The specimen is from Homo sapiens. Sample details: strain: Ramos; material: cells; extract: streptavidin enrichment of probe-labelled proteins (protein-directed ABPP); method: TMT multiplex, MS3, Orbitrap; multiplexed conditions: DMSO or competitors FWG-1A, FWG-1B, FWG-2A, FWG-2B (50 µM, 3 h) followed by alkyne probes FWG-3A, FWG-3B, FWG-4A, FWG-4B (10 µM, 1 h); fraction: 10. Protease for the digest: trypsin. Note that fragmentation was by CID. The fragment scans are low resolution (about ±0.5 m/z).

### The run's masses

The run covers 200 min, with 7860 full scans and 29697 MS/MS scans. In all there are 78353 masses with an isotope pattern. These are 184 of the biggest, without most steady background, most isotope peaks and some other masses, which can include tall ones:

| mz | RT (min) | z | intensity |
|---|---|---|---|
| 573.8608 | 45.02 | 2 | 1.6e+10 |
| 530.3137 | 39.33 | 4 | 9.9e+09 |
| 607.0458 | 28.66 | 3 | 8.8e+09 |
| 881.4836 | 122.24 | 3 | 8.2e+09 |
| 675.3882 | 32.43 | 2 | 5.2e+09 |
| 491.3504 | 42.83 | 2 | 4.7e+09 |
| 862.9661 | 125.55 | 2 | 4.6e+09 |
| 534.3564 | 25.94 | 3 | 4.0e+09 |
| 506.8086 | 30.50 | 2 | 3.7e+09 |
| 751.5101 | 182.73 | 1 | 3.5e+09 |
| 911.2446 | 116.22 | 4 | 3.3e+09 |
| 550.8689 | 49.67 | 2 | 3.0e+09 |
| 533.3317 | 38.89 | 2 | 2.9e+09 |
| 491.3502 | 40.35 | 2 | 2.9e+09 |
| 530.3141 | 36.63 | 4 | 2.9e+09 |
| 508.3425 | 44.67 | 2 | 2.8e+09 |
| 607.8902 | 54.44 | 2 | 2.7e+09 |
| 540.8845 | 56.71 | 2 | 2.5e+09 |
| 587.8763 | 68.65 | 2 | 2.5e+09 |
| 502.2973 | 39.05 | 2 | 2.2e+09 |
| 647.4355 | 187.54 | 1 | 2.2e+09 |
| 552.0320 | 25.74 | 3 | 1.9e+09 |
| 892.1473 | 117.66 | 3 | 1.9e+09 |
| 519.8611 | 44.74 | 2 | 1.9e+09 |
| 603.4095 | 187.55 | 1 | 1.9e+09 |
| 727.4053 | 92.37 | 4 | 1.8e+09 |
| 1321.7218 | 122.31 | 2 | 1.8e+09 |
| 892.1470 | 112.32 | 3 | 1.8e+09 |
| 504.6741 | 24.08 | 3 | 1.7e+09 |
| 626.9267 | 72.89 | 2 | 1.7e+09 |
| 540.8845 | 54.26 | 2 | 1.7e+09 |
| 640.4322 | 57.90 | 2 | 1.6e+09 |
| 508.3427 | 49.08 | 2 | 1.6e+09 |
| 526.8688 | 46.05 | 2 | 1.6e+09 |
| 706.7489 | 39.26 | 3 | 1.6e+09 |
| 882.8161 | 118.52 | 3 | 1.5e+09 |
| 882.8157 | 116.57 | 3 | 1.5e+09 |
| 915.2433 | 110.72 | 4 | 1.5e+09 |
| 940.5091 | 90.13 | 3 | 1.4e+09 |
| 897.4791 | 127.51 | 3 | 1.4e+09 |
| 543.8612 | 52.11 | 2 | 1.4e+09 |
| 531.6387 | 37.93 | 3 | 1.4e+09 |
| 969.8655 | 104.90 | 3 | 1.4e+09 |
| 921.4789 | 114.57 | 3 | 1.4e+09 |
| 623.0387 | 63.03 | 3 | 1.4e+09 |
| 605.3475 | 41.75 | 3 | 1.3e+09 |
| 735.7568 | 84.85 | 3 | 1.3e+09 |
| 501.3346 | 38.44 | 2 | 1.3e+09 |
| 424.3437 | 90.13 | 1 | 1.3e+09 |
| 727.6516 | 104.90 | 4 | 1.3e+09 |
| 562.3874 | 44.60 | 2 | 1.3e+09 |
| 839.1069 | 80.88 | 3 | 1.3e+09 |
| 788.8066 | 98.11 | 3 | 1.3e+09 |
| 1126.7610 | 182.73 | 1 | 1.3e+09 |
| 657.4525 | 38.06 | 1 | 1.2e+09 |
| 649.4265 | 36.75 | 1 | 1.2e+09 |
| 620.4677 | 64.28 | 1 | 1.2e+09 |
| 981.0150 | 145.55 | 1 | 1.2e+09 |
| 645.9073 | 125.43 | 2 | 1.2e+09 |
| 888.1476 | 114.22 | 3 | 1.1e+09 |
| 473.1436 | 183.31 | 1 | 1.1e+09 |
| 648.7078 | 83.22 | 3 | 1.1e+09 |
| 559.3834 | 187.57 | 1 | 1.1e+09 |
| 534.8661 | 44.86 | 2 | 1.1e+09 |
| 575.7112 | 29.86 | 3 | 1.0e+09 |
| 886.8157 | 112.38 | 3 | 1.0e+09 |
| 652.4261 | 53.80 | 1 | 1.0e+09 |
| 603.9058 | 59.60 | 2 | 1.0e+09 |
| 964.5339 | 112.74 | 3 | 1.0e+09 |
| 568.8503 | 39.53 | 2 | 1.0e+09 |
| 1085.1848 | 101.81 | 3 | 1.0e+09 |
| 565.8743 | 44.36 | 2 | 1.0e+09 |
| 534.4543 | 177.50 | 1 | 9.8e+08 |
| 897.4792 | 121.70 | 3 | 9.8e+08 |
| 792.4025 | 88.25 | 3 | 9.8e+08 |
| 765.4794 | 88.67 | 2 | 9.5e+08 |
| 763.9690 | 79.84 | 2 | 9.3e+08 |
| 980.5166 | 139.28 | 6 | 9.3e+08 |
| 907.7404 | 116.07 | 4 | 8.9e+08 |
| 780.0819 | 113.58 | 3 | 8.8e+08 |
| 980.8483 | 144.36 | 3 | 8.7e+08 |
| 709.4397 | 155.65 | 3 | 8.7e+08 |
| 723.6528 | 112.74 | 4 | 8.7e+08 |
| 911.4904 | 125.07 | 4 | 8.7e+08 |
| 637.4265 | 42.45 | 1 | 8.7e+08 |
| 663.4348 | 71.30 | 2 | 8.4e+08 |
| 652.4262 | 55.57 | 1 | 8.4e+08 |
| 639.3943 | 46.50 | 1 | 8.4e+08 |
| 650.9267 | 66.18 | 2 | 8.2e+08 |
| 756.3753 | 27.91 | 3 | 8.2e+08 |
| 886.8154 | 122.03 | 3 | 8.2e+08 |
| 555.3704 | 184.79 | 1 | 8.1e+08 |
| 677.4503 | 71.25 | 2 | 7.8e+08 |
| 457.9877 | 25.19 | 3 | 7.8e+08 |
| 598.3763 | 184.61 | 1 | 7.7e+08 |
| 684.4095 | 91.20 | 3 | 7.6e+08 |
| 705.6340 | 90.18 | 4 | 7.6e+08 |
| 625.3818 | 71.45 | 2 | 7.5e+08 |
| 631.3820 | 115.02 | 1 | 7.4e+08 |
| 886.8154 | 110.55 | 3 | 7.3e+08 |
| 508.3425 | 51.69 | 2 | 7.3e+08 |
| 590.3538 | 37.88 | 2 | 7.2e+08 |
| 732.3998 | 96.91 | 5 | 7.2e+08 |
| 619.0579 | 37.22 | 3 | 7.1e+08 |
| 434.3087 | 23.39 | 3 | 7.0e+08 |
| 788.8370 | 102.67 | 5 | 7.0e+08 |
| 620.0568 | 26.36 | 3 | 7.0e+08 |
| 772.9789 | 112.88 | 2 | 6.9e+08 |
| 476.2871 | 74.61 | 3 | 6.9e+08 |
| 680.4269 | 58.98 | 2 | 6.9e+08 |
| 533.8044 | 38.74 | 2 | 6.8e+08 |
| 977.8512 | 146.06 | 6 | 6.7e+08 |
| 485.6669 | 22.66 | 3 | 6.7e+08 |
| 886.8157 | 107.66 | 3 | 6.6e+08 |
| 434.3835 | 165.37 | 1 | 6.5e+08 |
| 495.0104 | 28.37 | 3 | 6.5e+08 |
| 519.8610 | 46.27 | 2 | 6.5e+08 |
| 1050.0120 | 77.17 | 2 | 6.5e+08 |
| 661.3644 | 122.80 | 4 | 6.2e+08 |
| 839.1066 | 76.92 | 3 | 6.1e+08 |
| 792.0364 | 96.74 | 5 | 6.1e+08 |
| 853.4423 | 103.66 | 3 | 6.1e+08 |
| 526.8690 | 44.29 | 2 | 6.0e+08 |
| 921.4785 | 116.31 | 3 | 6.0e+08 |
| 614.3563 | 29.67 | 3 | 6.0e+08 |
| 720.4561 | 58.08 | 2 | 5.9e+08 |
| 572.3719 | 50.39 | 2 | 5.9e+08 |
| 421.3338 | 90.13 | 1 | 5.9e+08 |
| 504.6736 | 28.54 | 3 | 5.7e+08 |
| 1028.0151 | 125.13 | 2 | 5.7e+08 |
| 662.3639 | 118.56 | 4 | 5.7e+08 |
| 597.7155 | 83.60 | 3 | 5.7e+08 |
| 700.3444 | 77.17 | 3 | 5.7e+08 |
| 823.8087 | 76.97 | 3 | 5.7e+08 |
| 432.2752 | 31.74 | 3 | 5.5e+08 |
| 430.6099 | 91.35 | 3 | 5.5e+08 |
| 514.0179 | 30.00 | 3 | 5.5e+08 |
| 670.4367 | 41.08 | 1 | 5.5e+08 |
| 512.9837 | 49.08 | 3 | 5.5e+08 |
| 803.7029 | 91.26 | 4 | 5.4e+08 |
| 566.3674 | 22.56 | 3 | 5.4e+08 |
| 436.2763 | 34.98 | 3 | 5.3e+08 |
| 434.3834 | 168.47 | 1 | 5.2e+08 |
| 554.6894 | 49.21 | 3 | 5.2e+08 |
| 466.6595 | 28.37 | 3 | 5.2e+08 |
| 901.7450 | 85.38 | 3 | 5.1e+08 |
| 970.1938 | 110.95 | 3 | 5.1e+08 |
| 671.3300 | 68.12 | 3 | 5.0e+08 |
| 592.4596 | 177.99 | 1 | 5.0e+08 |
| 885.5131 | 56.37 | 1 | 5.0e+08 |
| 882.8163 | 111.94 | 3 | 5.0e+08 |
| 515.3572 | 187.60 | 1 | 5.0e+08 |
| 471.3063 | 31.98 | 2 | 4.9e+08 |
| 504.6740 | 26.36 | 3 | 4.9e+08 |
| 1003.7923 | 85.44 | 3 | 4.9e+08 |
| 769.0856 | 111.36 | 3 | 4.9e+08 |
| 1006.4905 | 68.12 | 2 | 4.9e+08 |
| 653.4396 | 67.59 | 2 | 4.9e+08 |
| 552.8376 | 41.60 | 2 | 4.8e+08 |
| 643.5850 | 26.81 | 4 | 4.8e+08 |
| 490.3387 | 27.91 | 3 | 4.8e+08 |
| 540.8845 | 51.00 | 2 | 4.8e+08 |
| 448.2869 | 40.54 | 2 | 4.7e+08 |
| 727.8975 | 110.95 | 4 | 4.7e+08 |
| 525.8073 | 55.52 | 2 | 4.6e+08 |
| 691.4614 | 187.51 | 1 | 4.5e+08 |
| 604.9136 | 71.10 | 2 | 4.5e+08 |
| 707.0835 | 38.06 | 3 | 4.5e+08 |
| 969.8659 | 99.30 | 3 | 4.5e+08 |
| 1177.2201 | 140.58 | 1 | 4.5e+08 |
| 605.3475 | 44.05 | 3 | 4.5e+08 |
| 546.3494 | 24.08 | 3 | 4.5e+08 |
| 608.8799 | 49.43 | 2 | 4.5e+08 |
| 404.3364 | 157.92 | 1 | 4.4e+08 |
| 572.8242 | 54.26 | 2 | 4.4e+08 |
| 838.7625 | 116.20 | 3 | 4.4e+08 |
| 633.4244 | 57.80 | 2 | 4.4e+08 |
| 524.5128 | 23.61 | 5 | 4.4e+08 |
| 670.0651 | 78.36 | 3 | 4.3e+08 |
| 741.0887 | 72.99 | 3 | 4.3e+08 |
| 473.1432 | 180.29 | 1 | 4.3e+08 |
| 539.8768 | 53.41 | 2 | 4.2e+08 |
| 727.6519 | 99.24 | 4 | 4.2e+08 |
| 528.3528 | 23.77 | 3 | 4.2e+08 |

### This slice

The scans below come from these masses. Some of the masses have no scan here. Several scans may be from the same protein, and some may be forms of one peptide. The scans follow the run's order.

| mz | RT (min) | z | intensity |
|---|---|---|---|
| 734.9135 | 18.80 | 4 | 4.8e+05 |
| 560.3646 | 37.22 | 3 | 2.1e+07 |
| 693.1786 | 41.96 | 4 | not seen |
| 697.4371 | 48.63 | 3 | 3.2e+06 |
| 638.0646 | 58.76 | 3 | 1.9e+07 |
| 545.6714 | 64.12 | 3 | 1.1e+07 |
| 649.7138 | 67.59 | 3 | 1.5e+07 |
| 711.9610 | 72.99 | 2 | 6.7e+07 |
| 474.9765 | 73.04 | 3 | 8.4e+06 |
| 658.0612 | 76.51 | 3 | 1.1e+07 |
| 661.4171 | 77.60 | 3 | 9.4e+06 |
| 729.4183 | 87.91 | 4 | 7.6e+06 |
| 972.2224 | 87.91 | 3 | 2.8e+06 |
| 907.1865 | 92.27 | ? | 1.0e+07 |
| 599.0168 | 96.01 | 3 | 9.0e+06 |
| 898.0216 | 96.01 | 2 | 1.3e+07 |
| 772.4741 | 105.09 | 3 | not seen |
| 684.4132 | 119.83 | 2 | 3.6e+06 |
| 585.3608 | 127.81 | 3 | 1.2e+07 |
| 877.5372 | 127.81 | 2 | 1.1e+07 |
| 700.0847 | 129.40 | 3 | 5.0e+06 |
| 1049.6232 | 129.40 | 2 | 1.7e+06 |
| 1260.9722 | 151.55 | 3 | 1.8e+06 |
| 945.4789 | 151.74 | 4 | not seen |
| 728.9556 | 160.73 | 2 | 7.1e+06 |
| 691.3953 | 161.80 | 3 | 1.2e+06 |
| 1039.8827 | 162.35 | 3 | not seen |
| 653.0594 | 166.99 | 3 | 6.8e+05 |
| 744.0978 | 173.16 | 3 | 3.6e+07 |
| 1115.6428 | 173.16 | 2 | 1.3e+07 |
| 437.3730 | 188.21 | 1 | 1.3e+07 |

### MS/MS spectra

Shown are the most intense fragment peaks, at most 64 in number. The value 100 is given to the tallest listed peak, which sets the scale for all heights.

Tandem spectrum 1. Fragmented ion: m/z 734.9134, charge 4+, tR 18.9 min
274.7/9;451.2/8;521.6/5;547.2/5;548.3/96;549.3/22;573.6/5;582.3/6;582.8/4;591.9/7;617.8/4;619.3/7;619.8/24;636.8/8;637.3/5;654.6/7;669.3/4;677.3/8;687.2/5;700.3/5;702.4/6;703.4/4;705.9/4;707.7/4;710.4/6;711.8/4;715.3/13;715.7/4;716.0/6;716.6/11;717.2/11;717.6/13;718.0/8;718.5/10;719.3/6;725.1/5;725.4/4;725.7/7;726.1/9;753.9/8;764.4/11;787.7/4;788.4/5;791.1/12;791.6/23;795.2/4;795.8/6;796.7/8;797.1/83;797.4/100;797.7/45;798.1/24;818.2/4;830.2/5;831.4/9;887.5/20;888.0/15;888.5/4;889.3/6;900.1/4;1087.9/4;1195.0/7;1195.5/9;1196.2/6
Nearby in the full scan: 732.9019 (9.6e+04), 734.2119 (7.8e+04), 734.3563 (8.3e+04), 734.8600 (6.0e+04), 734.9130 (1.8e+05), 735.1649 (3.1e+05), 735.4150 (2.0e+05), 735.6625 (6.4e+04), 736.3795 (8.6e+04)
Potential peptides:
1) (tmtpro)-RK(tmtpro)PPTANNSQAPSTNSEPK(tmtpro) | very strong
Peak annotations: y(2)++ 274.7; y(1) 451.2; y(2) 548.3; y(2) iso1 549.3; y(9)++ 617.8; y(3) 677.3; y(4) 764.4; b(17)+++ 797.4; b(11)++ 887.5; b(17)++ 1195.5

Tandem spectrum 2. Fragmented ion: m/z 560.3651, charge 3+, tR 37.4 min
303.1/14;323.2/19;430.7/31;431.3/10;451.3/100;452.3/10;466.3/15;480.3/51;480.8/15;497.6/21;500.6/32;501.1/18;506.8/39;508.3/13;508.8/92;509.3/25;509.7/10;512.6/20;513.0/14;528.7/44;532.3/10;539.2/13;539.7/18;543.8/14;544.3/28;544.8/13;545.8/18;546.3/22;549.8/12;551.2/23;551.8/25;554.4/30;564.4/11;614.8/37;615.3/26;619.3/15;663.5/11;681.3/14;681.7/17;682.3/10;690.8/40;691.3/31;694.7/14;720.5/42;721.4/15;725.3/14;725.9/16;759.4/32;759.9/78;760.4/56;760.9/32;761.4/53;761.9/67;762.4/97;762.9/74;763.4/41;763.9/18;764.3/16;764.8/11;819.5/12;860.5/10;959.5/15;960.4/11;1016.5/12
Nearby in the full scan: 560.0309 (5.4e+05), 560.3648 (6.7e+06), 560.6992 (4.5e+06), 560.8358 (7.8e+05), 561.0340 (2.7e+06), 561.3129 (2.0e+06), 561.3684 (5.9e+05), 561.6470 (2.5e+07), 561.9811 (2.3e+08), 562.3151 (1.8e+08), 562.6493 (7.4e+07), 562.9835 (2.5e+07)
Potential peptides:
1) (tmtpro)-RQTVAVGVIK(tmtpro) | very strong
Peak annotations: b(5)++ 430.7; y(1) 451.3; y(1) iso1 452.3; b(6)++ 480.3; b(7)++ 508.8; y(8)++ 545.8; precursor-H2O+++ 554.4; y(2) 564.4; b(9)++ 614.8; y(3) 663.5; y(4) 720.5; y(4) iso1 721.4; y(5) 819.5; b(5) 860.5; b(6) 959.5; b(6) iso1 960.4; b(7) 1016.5

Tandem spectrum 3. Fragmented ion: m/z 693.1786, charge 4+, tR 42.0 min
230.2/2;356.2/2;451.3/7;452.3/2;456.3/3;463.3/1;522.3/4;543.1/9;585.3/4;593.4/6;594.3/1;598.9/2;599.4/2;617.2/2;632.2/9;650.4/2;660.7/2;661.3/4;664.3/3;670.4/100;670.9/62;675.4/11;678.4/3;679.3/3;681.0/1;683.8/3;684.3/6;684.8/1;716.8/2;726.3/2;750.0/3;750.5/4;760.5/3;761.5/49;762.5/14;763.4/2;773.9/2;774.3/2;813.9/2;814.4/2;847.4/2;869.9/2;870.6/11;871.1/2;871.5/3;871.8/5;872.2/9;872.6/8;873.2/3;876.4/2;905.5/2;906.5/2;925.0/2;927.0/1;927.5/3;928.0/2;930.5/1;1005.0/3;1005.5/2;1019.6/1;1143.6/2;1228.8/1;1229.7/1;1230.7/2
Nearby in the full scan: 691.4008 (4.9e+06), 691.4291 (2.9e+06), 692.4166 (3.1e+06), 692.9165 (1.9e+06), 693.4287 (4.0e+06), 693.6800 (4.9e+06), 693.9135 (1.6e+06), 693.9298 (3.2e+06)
Potential peptides:
1) (tmtpro)-K(tmtpro)SSPSVK(tmtpro)PAVDPAAAK(tmtpro) | very strong
Peak annotations: y(1) 451.3; y(1) iso1 452.3; b(3)++ 456.3; y(2) 522.3; y(3) 593.4; y(3) iso1 594.3; b(10)+++ 632.2; y(4) 664.3; b(11)+++ 670.4; y(5) 761.5; y(5) iso1 762.5; y(12)-H2O++ 872.6; y(6) 876.4; b(11)++ 1005.0; y(9) 1143.6

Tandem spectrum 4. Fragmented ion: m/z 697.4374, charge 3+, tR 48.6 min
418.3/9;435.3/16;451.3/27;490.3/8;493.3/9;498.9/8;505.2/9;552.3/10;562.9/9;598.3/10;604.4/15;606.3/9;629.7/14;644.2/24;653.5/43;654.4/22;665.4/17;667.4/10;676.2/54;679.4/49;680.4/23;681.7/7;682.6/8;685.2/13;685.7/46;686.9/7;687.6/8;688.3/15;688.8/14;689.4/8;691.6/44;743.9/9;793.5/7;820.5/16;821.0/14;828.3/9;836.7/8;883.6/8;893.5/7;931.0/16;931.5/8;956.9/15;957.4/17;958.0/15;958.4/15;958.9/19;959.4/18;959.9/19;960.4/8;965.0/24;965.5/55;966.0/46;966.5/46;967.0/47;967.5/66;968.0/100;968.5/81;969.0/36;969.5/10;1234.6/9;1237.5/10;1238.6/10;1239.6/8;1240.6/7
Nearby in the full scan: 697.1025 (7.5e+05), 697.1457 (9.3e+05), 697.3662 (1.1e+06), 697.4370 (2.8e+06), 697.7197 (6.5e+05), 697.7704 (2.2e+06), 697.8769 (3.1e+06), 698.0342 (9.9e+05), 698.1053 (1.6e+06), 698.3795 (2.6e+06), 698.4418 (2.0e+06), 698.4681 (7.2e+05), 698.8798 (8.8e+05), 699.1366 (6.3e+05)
Potential peptides:
1) (tmtpro)-SLVTSSSGALK(tmtpro)K(tmtpro) | strong
Peak annotations: y(1) 451.3; y(3)++ 498.9; b(2) 505.2; y(5)++ 562.9; b(3) or b(10)++ 604.4; y(6)++ 606.3; b(4)-H2O 687.6; precursor-H2O+++ 691.6; y(9)++ 743.9; y(10)++ 793.5; b(11)++ 820.5; y(2) 883.6

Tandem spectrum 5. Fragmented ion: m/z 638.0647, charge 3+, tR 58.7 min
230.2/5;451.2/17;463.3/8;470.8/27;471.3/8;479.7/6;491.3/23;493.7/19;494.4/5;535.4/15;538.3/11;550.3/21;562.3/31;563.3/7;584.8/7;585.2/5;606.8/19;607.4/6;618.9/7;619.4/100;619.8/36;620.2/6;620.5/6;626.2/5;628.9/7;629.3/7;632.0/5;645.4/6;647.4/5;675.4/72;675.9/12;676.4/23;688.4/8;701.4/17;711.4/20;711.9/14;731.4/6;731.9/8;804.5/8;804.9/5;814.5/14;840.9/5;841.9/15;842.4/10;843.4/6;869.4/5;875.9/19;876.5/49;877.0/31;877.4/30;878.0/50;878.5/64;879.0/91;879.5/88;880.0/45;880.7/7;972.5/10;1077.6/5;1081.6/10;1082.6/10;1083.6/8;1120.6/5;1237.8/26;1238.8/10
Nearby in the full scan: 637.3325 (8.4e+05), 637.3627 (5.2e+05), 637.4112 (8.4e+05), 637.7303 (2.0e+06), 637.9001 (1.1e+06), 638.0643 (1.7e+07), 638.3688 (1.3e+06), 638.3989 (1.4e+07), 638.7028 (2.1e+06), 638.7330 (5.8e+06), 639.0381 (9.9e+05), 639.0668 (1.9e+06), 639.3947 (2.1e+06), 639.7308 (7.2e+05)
Potential peptides:
1) (tmtpro)-WAIPAEGK(tmtpro)K(tmtpro) | very strong
Peak annotations: y(1) 451.2; a(1) 463.3; y(3)++ 470.8; b(1) 491.3; y(4)++ 535.4; b(2) 562.3; b(2) iso1 563.3; y(6)++ 619.4; a(3) 647.4; b(3) 675.4; y(7)++ 675.9; y(8)++ 711.4; b(8)++ 731.9; b(6) 972.5; y(6) 1237.8; y(6) iso1 1238.8

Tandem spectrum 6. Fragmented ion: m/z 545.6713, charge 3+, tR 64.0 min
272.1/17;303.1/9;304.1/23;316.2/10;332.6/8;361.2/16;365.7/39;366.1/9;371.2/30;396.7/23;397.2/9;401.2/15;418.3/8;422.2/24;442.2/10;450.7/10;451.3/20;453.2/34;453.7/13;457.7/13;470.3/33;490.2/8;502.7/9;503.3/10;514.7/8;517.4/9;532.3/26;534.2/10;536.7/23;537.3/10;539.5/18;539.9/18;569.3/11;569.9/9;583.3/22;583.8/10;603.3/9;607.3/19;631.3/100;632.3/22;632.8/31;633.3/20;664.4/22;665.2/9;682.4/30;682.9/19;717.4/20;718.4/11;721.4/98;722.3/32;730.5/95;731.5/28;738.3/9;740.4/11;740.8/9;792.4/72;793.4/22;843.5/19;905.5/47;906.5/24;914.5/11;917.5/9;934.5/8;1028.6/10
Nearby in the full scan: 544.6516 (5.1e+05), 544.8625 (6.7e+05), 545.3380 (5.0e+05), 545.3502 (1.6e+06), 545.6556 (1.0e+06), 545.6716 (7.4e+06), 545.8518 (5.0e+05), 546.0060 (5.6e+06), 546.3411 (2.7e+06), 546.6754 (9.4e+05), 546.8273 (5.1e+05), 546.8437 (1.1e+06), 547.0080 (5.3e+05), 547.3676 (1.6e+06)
Potential peptides:
1) (tmtpro)-INVVLAGGHVVPR | very strong
Peak annotations: y(2) 272.1; y(5)++ 304.1; y(6)++ 332.6; y(7)++ 361.2; y(3) 371.2; y(8)++ 396.7; b(1) 418.3; y(9)++ 453.2; b(6)++ 457.7; y(4) 470.3; y(10)++ 503.3; b(2) 532.3; precursor-H2O+++ 539.9; b(9)++ 583.3; y(5) 607.3; b(3) 631.3; b(3) iso1 632.3; b(10)++ 632.8; y(6) 664.4; y(6) iso1 665.2; b(11)++ 682.4; y(7) 721.4; y(7) iso1 722.3; b(4) 730.5; b(4) iso1 731.5; y(8) 792.4; y(8) iso1 793.4; b(5) 843.5; y(9) 905.5; y(9) iso1 906.5; b(6) 914.5; b(8) 1028.6

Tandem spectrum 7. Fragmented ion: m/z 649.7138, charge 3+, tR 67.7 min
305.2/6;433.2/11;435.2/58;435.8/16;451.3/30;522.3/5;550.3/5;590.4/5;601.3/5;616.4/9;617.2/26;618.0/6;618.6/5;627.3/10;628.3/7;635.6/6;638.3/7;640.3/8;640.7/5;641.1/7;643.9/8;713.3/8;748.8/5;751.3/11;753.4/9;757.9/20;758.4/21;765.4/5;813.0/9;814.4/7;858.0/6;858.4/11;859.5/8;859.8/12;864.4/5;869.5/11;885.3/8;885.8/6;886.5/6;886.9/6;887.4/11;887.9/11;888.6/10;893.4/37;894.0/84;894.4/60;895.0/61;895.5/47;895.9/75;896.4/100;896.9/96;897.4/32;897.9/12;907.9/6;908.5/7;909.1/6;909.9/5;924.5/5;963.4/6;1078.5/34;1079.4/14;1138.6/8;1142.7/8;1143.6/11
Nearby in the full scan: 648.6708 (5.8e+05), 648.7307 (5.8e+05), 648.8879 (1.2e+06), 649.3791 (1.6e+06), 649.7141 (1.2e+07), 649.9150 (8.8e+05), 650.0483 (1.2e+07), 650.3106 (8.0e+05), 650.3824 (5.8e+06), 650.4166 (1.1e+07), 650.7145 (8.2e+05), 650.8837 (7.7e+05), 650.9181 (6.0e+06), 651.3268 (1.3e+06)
Potential peptides:
1) (tmtpro)-LLHTQYHAVEK(tmtpro) | strong
Peak annotations: y(1)-H2O 433.2; y(1) 451.3; precursor-H2O+++ 643.9; y(10)++ 765.4; y(5) 887.4

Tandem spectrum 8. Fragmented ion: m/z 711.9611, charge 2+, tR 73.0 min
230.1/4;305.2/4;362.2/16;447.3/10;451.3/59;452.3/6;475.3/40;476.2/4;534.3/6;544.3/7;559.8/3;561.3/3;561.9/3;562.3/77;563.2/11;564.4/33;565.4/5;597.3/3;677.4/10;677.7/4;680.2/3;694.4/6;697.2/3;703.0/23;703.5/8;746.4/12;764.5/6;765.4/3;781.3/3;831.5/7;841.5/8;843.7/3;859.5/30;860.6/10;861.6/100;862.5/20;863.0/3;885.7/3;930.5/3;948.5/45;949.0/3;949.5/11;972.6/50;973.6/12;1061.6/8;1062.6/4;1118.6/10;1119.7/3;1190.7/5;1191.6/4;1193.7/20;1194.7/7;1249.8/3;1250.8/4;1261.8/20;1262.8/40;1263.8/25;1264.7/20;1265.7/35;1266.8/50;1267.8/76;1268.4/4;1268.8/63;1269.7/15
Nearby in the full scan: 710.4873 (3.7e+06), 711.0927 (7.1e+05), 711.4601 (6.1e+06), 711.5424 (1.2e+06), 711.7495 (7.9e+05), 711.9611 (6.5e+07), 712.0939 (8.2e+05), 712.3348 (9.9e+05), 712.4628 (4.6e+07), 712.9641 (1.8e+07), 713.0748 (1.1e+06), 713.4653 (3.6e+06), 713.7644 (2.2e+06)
Potential peptides:
1) (tmtpro)-GLSPSLLK(tmtpro) | very strong
Peak annotations: b(1) 362.2; a(2) 447.3; y(1) 451.3; y(1) iso1 452.3; b(2) 475.3; b(2) iso1 476.2; a(3) 534.3; b(3)-H2O 544.3; b(3) 562.3; b(3) iso1 563.2; y(2) 564.4; y(2) iso1 565.4; y(3) 677.4; precursor-H2O++ 703.0; b(5) 746.4; y(4) 764.5; y(4) iso1 765.4; a(6) 831.5; b(6)-H2O 841.5; y(5)-H2O 843.7; b(6) 859.5; b(6) iso1 860.6; y(5) 861.6; y(5) iso1 862.5; y(6)-H2O 930.5; y(6) 948.5; b(7) 972.6; b(7) iso1 973.6; y(7) 1061.6; y(7) iso1 1062.6

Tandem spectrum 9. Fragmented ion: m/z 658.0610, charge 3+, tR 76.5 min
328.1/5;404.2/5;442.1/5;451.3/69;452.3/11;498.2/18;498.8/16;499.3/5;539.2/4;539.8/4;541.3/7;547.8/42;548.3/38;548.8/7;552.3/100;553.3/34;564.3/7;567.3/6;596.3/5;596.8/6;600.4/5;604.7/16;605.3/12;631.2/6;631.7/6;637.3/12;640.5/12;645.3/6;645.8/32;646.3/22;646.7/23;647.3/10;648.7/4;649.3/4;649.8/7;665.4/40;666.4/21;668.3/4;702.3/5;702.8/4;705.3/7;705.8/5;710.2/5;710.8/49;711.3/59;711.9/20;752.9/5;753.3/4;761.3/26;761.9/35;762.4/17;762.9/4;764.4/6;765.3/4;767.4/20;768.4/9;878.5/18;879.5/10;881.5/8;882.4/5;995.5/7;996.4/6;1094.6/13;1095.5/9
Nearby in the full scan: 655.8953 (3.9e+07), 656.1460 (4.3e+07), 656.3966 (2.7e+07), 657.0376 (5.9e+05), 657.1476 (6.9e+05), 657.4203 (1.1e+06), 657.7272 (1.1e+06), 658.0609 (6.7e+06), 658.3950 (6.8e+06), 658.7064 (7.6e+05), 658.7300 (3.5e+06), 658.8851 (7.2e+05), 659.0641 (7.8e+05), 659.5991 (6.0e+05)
Potential peptides:
1) (tmtpro)-VYTVNNVNVITK(tmtpro) | very strong
Peak annotations: b(1) 404.2; y(1) 451.3; y(1) iso1 452.3; b(6)++ 498.2; b(7)++ 547.8; y(2) 552.3; y(2) iso1 553.3; b(2) 567.3; b(8)++ 604.7; b(9)-H2O++ 645.3; y(3) 665.4; y(3) iso1 666.4; b(3) 668.3; b(10)++ 711.3; b(11)++ 761.9; y(4) 764.4; b(4) 767.4; b(4) iso1 768.4; y(5) 878.5; y(5) iso1 879.5; b(5) 881.5; b(5) iso1 882.4; b(6) 995.5; b(6) iso1 996.4; b(7) 1094.6; b(7) iso1 1095.5

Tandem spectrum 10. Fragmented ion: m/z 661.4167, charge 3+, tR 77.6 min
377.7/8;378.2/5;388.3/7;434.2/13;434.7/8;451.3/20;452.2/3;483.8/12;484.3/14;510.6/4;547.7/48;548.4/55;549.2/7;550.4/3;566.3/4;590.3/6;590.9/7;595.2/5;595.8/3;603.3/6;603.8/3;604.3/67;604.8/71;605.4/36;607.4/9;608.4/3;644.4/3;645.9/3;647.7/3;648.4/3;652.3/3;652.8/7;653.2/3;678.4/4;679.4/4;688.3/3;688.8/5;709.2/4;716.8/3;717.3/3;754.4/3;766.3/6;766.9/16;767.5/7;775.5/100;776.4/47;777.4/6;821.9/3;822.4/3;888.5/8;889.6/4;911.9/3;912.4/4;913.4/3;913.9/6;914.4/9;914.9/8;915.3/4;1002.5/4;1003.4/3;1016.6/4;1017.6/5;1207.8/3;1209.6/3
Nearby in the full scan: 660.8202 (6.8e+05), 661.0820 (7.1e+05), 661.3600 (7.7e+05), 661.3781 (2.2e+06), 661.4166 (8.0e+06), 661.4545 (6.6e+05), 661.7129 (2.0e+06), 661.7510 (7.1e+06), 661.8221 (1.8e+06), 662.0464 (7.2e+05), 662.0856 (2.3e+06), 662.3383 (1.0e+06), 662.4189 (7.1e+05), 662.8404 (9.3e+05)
Potential peptides:
1) (tmtpro)-LAAGHLVQLPAGVK(tmtpro) | very strong
Peak annotations: b(6)++ 434.7; y(1) 451.3; y(1) iso1 452.2; b(7)++ 483.8; b(8)++ 547.7; b(9)++ 604.8; y(3) 607.4; y(3) iso1 608.4; y(4) 678.4; b(5) 754.4; b(13)++ 766.9; y(5) 775.5; y(5) iso1 776.4; y(6) 888.5; y(6) iso1 889.6; y(7) 1016.6; b(9) 1207.8

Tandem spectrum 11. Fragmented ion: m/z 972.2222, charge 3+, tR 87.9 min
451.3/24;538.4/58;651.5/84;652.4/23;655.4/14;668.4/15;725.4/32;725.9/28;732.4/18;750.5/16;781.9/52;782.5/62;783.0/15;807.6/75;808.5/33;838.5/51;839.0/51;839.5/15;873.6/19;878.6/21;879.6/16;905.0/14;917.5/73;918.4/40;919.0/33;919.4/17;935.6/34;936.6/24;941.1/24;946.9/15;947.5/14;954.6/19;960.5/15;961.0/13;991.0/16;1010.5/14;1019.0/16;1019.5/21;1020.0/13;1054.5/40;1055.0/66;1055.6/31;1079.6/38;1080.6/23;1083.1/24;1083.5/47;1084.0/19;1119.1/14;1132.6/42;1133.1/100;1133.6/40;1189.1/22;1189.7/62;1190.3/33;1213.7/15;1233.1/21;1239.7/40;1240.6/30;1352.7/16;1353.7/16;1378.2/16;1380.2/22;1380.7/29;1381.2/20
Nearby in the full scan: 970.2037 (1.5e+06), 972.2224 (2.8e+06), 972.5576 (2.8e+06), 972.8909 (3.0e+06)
Potential peptides:
1) (tmtpro)-K(tmtpro)NENLQNLLC(cam)GSGAGVISK(tmtpro) | very strong
Peak annotations: y(1) 451.3; y(2) 538.4; y(3) 651.5; y(3) iso1 652.4; b(7)++ 725.4; y(4) 750.5; y(5) 807.6; y(5) iso1 808.5; b(9)++ 838.5; y(6) 878.6; b(10)++ 919.0; y(7) 935.6; y(7) iso1 936.6; b(11)++ 946.9; b(12)++ 991.0; b(13)++ 1019.5; b(14)++ 1055.0; y(9) 1079.6; y(9) iso1 1080.6; b(15)++ 1083.5; b(16)++ 1133.1; b(17)++ 1189.1; y(10) 1239.7; y(10) iso1 1240.6; y(11) 1352.7; y(11) iso1 1353.7

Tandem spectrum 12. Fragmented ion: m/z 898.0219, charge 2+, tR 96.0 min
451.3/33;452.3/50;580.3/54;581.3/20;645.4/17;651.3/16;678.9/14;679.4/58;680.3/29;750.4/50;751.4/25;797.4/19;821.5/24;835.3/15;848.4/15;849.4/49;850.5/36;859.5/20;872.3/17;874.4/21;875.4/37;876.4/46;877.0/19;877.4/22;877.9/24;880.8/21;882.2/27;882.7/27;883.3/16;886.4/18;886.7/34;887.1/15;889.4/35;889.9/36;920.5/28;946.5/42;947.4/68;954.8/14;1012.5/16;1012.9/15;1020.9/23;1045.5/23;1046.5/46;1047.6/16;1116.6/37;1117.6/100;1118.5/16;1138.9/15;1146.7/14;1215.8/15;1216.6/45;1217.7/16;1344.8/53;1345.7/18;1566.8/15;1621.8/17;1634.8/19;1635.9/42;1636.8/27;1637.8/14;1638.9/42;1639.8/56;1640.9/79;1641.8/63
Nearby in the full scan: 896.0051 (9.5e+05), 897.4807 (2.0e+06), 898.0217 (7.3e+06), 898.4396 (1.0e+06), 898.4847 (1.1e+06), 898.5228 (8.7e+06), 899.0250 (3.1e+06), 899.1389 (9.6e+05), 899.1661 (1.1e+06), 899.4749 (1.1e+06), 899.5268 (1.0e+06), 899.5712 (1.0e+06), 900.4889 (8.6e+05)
Potential peptides:
1) (tmtpro)-FQVAVAGSVSGLVTR | strong
Peak annotations: b(1) 452.3; b(2) 580.3; b(2) iso1 581.3; a(3) 651.3; b(3) 679.4; b(3) iso1 680.3; b(4) 750.4; b(4) iso1 751.4; a(5) 821.5; b(5) 849.4; y(9) 875.4; precursor-NH3++ 889.9; b(6) 920.5; y(10) 946.5; y(11) 1045.5; b(8)-H2O 1046.5; y(12) 1116.6; b(9)-NH3 1146.7; y(13) 1215.8

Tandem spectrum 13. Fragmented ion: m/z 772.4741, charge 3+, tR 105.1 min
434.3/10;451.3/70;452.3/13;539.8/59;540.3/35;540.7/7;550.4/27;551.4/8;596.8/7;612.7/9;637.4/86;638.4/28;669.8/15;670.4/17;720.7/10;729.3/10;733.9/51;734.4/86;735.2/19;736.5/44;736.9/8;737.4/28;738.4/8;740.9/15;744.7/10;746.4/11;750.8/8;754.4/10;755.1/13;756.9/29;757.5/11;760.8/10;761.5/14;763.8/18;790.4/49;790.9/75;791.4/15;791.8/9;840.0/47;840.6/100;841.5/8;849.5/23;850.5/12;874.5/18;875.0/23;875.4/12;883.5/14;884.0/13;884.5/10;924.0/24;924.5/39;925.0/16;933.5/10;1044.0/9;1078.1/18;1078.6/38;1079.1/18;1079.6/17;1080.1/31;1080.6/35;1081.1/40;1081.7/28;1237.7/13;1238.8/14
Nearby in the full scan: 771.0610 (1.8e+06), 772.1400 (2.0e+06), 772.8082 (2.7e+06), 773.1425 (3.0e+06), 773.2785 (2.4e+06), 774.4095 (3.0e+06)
Potential peptides:
1) (tmtpro)-EK(tmtpro)PDIFQLVSVK(tmtpro) | very strong
Peak annotations: b(1) or y(1)-NH3 434.3; y(1) 451.3; y(1) iso1 452.3; b(4)++ 539.8; y(2) 550.4; y(2) iso1 551.4; b(5)++ 596.8; y(3) 637.4; y(3) iso1 638.4; b(6)++ 669.8; b(7)++ 734.4; y(4) 736.5; b(8)++ 790.9; b(9)++ 840.0; y(5) or b(2)-NH3 849.5; b(10)-H2O++ 874.5; b(10)++ 883.5; b(11)-H2O++ 924.0; b(11)++ 933.5; b(4) 1078.6; y(8) 1237.7

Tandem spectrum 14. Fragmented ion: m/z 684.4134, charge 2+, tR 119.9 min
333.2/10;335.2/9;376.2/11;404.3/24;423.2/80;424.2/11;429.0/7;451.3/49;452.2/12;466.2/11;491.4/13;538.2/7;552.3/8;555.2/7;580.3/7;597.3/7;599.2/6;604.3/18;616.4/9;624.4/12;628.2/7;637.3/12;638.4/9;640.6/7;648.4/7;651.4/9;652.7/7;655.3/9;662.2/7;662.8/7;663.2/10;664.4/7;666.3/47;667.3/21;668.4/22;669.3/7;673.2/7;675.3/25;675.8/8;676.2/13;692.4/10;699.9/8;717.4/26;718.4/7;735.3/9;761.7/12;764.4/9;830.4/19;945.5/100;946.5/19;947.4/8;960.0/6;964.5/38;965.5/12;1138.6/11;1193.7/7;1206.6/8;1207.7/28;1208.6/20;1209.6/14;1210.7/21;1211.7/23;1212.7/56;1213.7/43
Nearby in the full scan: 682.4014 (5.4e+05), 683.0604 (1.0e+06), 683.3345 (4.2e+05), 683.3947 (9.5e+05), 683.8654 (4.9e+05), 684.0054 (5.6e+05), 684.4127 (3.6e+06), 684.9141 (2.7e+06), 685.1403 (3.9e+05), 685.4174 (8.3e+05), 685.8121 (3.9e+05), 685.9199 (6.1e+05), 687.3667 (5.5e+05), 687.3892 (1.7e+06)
Potential peptides:
1) (tmtpro)-VSILLDFTR | very strong
Peak annotations: a(1) 376.2; b(1) 404.3; y(3) 423.2; y(3) iso1 424.2; b(2) 491.4; y(4) 538.2; b(3) 604.3; y(5) 651.4; precursor-H2O++ 675.3; b(4) 717.4; b(4) iso1 718.4; y(6) 764.4; b(5) 830.4; b(6) 945.5; b(6) iso1 946.5; y(8) 964.5; y(8) iso1 965.5; b(8) 1193.7

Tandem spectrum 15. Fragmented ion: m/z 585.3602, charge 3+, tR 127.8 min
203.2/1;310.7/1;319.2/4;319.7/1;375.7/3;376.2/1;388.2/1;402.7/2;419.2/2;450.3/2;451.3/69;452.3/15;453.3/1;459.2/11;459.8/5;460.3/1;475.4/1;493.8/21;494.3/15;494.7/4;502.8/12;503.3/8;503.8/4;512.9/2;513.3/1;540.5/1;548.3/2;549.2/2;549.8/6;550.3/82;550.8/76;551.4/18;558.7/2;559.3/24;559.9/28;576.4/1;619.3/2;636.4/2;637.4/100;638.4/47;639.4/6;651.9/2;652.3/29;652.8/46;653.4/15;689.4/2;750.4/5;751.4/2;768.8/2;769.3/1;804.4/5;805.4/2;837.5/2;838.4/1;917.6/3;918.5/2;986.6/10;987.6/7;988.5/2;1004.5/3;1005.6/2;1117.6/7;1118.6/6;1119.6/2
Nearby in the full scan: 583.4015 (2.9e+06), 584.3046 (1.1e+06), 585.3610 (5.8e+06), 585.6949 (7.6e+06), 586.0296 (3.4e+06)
Potential peptides:
1) (tmtpro)-GITIDISLWK(tmtpro) | very strong
Peak annotations: y(2)++ 319.2; y(3)++ 375.7; b(5)++ 402.7; b(6)-H2O++ 450.3; y(1) 451.3; y(1) iso1 452.3; b(6)++ 459.2; b(7)-H2O++ 493.8; b(7)++ 502.8; a(3) 548.3; b(8)-H2O++ 550.3; b(8)++ 559.3; y(2)-H2O 619.3; y(2) 637.4; y(2) iso1 638.4; b(9)++ 652.8; y(3) 750.4; y(3) iso1 751.4; b(5) 804.4; b(5) iso1 805.4; b(6) 917.6; b(6) iso1 918.5; b(7)-H2O 986.6; b(7)-H2O iso1 987.6; b(7) 1004.5; b(7) iso1 1005.6; b(8) 1117.6

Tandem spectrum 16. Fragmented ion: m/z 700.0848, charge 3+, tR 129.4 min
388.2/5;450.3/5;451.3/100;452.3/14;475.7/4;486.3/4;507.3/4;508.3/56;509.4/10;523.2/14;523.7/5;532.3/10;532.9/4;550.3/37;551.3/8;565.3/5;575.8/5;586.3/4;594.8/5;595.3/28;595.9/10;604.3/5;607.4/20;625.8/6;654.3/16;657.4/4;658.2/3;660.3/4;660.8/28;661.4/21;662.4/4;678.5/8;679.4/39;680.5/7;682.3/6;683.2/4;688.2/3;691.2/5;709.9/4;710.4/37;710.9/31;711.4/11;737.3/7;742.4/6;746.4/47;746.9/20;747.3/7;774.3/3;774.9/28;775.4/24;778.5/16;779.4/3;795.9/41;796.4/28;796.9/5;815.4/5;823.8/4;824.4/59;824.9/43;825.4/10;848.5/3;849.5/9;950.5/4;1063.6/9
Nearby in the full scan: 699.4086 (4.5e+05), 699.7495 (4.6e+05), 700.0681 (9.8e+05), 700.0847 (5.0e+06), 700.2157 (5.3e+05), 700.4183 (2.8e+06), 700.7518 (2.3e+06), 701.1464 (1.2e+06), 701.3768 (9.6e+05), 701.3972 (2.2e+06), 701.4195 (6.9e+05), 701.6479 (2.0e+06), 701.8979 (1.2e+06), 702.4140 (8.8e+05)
Potential peptides:
1) (tmtpro)-LC(cam)SALTLSGLVEVK(tmtpro) | very strong
Peak annotations: y(1) 451.3; y(1) iso1 452.3; b(7)-H2O++ 523.2; b(7)++ or y(2)-H2O 532.3; y(2) 550.3; y(2) iso1 551.3; b(8)++ 575.8; b(9)-H2O++ 595.3; b(9)++ 604.3; b(10)++ 660.8; y(3) 679.4; y(3) iso1 680.5; b(11)++ 710.4; b(12)++ 774.9; y(4) 778.5; y(4) iso1 779.4; b(13)++ 824.4; b(5) 849.5; b(6) 950.5; b(7) 1063.6

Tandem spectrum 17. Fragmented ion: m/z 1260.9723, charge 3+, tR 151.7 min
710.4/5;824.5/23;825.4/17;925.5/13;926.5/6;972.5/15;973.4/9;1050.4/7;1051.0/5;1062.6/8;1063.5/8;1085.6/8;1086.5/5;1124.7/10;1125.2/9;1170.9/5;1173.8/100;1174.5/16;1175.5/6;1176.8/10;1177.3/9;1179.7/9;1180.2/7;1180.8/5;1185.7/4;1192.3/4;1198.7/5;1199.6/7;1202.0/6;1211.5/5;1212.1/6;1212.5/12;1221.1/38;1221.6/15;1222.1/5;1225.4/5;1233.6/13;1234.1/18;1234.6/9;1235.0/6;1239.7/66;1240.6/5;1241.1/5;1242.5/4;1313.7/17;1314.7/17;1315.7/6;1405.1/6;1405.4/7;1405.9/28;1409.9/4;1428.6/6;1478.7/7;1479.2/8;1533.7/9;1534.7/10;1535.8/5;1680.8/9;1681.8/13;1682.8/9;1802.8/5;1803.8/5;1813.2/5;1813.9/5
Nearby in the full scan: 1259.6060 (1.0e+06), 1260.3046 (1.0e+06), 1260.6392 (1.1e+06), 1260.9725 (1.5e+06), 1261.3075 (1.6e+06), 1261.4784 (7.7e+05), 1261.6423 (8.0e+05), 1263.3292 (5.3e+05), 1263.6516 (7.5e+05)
Potential peptides:
1) (tmtpro)-LYEFDLIDGYFPTVNYTTM(ox)IHTPENPVIR selected as M+2 | moderate
2) (tmtpro)-LYEFDLIDGYFPTVN(deam)YTTM(ox)IHTPENPVIR selected as M+1 | very weak
Peak annotations for the leading candidate: y(7) 824.5; y(8) 925.5; y(8) iso1 926.5; b(5) 972.5; b(5) iso1 973.4; y(9) 1062.6; b(6) 1085.6; b(6) iso1 1086.5; b(7) 1198.7; y(21)++ 1234.1; b(8) 1313.7; b(8) iso1 1314.7; b(10) 1533.7; b(11) 1680.8; y(28)++ 1681.8; b(28)++ 1802.8

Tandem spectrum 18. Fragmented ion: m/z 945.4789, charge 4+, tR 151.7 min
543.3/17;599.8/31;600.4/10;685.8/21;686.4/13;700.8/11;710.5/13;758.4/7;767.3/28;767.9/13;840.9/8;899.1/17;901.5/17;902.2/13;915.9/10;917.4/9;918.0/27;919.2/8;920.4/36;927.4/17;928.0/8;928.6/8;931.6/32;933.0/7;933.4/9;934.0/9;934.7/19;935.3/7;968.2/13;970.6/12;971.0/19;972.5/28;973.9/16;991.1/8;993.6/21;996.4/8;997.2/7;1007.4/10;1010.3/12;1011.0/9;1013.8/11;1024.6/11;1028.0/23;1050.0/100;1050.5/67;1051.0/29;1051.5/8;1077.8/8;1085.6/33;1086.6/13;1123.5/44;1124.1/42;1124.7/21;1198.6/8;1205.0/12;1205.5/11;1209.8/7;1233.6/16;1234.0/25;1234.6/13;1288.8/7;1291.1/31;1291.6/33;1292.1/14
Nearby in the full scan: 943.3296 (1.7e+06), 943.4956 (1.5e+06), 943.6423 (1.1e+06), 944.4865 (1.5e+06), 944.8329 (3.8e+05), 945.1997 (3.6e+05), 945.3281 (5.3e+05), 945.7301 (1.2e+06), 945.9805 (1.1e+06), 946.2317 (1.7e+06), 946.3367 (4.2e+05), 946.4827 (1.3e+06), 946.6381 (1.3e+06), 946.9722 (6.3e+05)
Potential peptides:
1) (tmtpro)-LYEFDLIDGYFPTVNYTTM(ox)IHTPENPVIR | strong
Peak annotations: b(3) 710.5; b(11)++ 840.9; y(15)++ 901.5; b(5) 972.5; y(18)++ 1050.0; b(6) 1085.6; b(6) iso1 1086.6; y(19)++ 1123.5; b(7) 1198.6; y(20)++ 1205.0; y(21)++ 1233.6; y(22)++ 1291.6

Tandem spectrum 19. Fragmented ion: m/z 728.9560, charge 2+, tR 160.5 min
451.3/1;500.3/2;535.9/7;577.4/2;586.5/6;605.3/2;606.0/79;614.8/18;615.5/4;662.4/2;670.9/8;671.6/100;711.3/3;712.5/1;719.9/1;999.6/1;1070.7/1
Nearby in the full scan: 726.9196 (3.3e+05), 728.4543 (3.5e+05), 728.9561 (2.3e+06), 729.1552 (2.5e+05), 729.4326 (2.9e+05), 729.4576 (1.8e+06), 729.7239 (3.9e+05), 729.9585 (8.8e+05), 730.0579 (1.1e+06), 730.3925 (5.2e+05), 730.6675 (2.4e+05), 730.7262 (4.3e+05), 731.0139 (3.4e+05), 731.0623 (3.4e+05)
Potential peptides:
1) (tmtpro)-ALIGNILATGLP | weak
Peak annotations: b(7) 999.6; b(8) 1070.7

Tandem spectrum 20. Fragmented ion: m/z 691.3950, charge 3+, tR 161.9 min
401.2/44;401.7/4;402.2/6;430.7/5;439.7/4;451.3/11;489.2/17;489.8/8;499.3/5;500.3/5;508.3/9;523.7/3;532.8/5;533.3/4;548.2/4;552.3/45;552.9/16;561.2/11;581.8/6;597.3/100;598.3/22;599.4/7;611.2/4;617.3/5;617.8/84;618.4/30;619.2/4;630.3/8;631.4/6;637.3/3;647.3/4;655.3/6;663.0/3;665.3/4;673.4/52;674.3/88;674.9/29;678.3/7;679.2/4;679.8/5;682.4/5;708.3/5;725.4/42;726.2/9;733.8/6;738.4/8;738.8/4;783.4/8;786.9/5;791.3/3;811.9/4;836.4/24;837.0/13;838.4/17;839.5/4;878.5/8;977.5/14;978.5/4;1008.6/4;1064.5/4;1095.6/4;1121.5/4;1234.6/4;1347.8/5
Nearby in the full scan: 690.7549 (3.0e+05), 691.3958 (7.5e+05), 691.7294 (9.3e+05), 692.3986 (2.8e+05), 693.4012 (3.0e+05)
Potential peptides:
1) (tmtpro)-ELMSLVSGLLQPVPER | very strong
Peak annotations: y(3) 401.2; b(6)++ 489.2; y(10)++ 548.2; b(8)-H2O++ 552.3; b(8)++ 561.2; y(5) 597.3; y(5) iso1 598.3; b(9)++ 617.8; b(10)-H2O++ 665.3; b(10)++ 674.3; b(3) 678.3; b(3) iso1 679.2; y(6)-NH3 708.3; y(6) 725.4; y(6) iso1 726.2; b(11)++ 738.4; b(12)++ 786.9; b(13)++ 836.4; y(7) 838.4; y(7) iso1 839.5; b(5) 878.5; b(6) 977.5; b(6) iso1 978.5; y(9) 1008.6; b(7) 1064.5; y(10) 1095.6; b(8) 1121.5; b(9) 1234.6; b(10) 1347.8

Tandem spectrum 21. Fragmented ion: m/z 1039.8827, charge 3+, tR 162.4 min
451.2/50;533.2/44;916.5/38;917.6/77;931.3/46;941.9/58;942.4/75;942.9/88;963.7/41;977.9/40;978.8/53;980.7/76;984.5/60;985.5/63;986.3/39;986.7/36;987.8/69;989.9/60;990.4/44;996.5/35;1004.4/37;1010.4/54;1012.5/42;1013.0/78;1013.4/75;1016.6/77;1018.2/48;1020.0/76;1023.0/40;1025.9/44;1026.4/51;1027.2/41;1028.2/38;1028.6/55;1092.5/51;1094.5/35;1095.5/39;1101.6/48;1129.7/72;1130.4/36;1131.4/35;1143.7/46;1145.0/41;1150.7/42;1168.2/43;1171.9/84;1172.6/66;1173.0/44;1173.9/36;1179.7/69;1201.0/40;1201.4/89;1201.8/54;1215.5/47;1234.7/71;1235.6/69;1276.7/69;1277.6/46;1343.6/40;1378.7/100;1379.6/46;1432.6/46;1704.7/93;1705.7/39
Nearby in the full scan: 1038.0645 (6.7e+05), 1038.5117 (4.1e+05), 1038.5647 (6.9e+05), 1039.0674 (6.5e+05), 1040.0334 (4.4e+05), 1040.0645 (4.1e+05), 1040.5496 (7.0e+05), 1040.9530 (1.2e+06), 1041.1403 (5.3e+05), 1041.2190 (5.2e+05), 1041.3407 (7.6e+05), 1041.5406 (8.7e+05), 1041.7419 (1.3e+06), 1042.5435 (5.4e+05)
Potential peptides:
1) (tmtpro)-DLGVLDVIFHPTQPWVFSSGADGTVR | strong
Peak annotations: b(2) 533.2; b(6) 917.6; y(10) 996.5; b(15)++ 1012.5; b(7) 1016.6; y(11) 1095.5; b(8) 1129.7; y(22)++ 1215.5; b(9) 1276.7; b(9) iso1 1277.6; b(22)++ 1343.6; y(13) 1378.7; y(13) iso1 1379.6; y(16) 1704.7; y(16) iso1 1705.7

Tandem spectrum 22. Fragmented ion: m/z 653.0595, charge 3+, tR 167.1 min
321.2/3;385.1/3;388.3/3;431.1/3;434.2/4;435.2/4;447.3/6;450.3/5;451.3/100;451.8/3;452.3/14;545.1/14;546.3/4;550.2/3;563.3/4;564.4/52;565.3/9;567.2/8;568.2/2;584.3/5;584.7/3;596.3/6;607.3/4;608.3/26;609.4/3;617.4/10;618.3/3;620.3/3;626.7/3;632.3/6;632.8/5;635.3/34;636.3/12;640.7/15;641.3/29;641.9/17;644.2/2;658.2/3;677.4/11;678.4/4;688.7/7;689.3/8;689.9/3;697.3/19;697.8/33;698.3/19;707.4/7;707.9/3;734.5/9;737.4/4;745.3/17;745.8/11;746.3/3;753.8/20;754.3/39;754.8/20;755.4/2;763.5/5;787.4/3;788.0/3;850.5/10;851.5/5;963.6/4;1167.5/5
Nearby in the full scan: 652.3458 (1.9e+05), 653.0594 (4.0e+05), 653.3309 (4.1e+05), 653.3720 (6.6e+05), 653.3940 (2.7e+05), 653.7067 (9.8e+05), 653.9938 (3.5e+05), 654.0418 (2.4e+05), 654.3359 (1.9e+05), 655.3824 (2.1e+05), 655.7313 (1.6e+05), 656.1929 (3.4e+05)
Potential peptides:
1) (tmtpro)-LWDYIDGILIK(tmtpro) | very strong
Peak annotations: y(1)-NH3 434.2; y(1) 451.3; y(2) 564.4; y(2) iso1 565.3; b(7)++ 584.3; b(8)++ 641.3; y(3) or y(9)++ 677.4; b(9)++ 697.8; b(10)++ 754.3; b(7) 1167.5

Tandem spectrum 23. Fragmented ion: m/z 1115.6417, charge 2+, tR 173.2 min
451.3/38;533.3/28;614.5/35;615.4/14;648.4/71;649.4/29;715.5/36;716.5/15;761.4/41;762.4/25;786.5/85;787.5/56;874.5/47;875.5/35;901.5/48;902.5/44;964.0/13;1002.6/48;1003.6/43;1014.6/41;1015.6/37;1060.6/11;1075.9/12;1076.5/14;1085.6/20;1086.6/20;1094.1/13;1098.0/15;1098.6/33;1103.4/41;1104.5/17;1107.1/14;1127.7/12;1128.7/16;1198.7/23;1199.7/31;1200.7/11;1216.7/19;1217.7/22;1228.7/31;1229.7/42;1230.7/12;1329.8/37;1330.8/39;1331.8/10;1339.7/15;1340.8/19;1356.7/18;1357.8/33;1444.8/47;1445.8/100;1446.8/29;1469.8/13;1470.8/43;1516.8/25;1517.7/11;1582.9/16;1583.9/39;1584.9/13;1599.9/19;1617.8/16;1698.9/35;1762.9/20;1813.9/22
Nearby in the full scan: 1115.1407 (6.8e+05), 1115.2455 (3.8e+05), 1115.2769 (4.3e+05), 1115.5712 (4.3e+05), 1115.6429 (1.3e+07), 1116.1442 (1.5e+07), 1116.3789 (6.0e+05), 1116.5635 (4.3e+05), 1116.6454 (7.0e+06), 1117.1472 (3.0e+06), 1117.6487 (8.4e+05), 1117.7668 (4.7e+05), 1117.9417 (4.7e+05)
Potential peptides:
1) (tmtpro)-IDDILQTLLDATYK(tmtpro) | very strong
Peak annotations: y(1) 451.3; b(2) 533.3; y(2) 614.5; y(2) iso1 615.4; b(3) 648.4; b(3) iso1 649.4; y(3) 715.5; y(3) iso1 716.5; b(4) 761.4; b(4) iso1 762.4; y(4) 786.5; y(4) iso1 787.5; b(5) 874.5; y(5) 901.5; b(6) 1002.6; y(6) 1014.6; b(7)-H2O 1085.6; b(7)-NH3 1086.6; y(7) 1127.7; b(8)-H2O 1198.7; b(8)-NH3 1199.7; b(8)-NH3 iso1 1200.7; b(8) 1216.7; y(8) 1228.7; b(9) 1329.8; b(9) iso1 1330.8; y(9)-NH3 1339.7; y(9) 1356.7; b(10) 1444.8; y(10) 1469.8; y(11) 1582.9; b(12)-NH3 1599.9; b(13)-NH3 1762.9

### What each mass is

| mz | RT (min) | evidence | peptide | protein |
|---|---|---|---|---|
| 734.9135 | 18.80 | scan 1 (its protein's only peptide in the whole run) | (tmtpro)-RK(tmtpro)PPTANNSQAPSTNSEPK(tmtpro) | TLK1 (rests on one peptide) |
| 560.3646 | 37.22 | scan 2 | (tmtpro)-RQTVAVGVIK(tmtpro) | EEF1A1 (or a close relative) |
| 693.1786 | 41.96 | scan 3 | (tmtpro)-K(tmtpro)SSPSVK(tmtpro)PAVDPAAAK(tmtpro) | CIAPIN1 |
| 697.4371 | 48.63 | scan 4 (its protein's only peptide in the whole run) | (tmtpro)-SLVTSSSGALK(tmtpro)K(tmtpro) | TUBE1 (rests on one peptide) |
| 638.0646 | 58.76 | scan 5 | (tmtpro)-WAIPAEGK(tmtpro)K(tmtpro) | SLC25A19 |
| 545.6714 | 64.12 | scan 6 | (tmtpro)-INVVLAGGHVVPR | PASK |
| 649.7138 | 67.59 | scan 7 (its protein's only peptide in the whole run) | (tmtpro)-LLHTQYHAVEK(tmtpro) | CIAO3 (rests on one peptide) |
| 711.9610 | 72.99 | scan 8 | (tmtpro)-GLSPSLLK(tmtpro) | SLC25A19 |
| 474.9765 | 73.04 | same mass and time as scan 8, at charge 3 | (tmtpro)-GLSPSLLK(tmtpro) | SLC25A19 |
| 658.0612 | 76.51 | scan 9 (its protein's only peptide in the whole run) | (tmtpro)-VYTVNNVNVITK(tmtpro) | ANKRD13A (rests on one peptide) |
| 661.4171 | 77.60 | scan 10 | (tmtpro)-LAAGHLVQLPAGVK(tmtpro) | CYP51A1 |
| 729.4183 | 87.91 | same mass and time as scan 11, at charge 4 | (tmtpro)-K(tmtpro)NENLQNLLC(cam)GSGAGVISK(tmtpro) | SLC25A19 |
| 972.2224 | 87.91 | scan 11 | (tmtpro)-K(tmtpro)NENLQNLLC(cam)GSGAGVISK(tmtpro) | SLC25A19 |
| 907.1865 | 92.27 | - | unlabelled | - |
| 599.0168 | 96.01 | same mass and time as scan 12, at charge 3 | (tmtpro)-FQVAVAGSVSGLVTR | SLC25A19 |
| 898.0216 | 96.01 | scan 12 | (tmtpro)-FQVAVAGSVSGLVTR | SLC25A19 |
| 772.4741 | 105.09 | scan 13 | (tmtpro)-EK(tmtpro)PDIFQLVSVK(tmtpro) | WDR75 |
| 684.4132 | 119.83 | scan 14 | (tmtpro)-VSILLDFTR | PGS1 |
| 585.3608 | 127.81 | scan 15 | (tmtpro)-GITIDISLWK(tmtpro) | EEF1A1 (or a close relative) |
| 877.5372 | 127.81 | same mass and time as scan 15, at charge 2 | (tmtpro)-GITIDISLWK(tmtpro) | EEF1A1 (or a close relative) |
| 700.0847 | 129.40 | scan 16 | (tmtpro)-LC(cam)SALTLSGLVEVK(tmtpro) | CIAPIN1 |
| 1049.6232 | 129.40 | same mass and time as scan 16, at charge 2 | (tmtpro)-LC(cam)SALTLSGLVEVK(tmtpro) | CIAPIN1 |
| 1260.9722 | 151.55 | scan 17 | (tmtpro)-LYEFDLIDGYFPTVNYTTM(ox)IHTPENPVIR selected as M+2 (uncertain) | CYP51A1 |
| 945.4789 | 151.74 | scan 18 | (tmtpro)-LYEFDLIDGYFPTVNYTTM(ox)IHTPENPVIR | CYP51A1 |
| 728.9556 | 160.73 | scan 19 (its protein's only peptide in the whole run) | (tmtpro)-ALIGNILATGLP (uncertain) | CDC6, if the peptide is right (rests on one peptide) |
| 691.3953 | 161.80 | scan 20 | (tmtpro)-ELMSLVSGLLQPVPER | PASK |
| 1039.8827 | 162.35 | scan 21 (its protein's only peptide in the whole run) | (tmtpro)-DLGVLDVIFHPTQPWVFSSGADGTVR | BOP1 (rests on one peptide) |
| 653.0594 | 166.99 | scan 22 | (tmtpro)-LWDYIDGILIK(tmtpro) | WDR75 |
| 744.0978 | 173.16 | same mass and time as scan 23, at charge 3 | (tmtpro)-IDDILQTLLDATYK(tmtpro) | CYP51A1 |
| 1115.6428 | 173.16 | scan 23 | (tmtpro)-IDDILQTLLDATYK(tmtpro) | CYP51A1 |
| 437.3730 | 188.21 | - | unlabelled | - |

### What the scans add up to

- Scans 2 and 15: 2 peptides of Elongation factor 1-alpha 1 (EEF1A1, P68104). These scans cover residues 70-79 and 430-439 of its 462 residues. Each could also come from a close relative.
- Scans 3 and 16: 2 peptides of Anamorsin (CIAPIN1, Q6FI81). These scans cover residues 115-128 and 181-196 of its 312 residues.
- Scans 5, 8, 11 and 12: 4 peptides of Mitochondrial thiamine pyrophosphate carrier (SLC25A19, Q9HC21). These scans cover residues 16-30, 205-231 and 284-291 of its 320 residues.
- Scans 6 and 20: 2 peptides of PAS domain-containing serine/threonine-protein kinase (PASK, Q96RG2). These scans cover residues 439-451 and 1223-1238 of its 1323 residues.
- Scans 10, 17, 18 and 23: 3 peptides of Lanosterol 14-alpha demethylase (CYP51A1, Q16850). These scans cover residues 52-65, 284-297 and 475-503 of its 509 residues.
- Scans 13 and 22: 2 peptides of WD repeat-containing protein 75 (WDR75, Q8IWA0). These scans cover residues 84-94 and 122-133 of its 830 residues.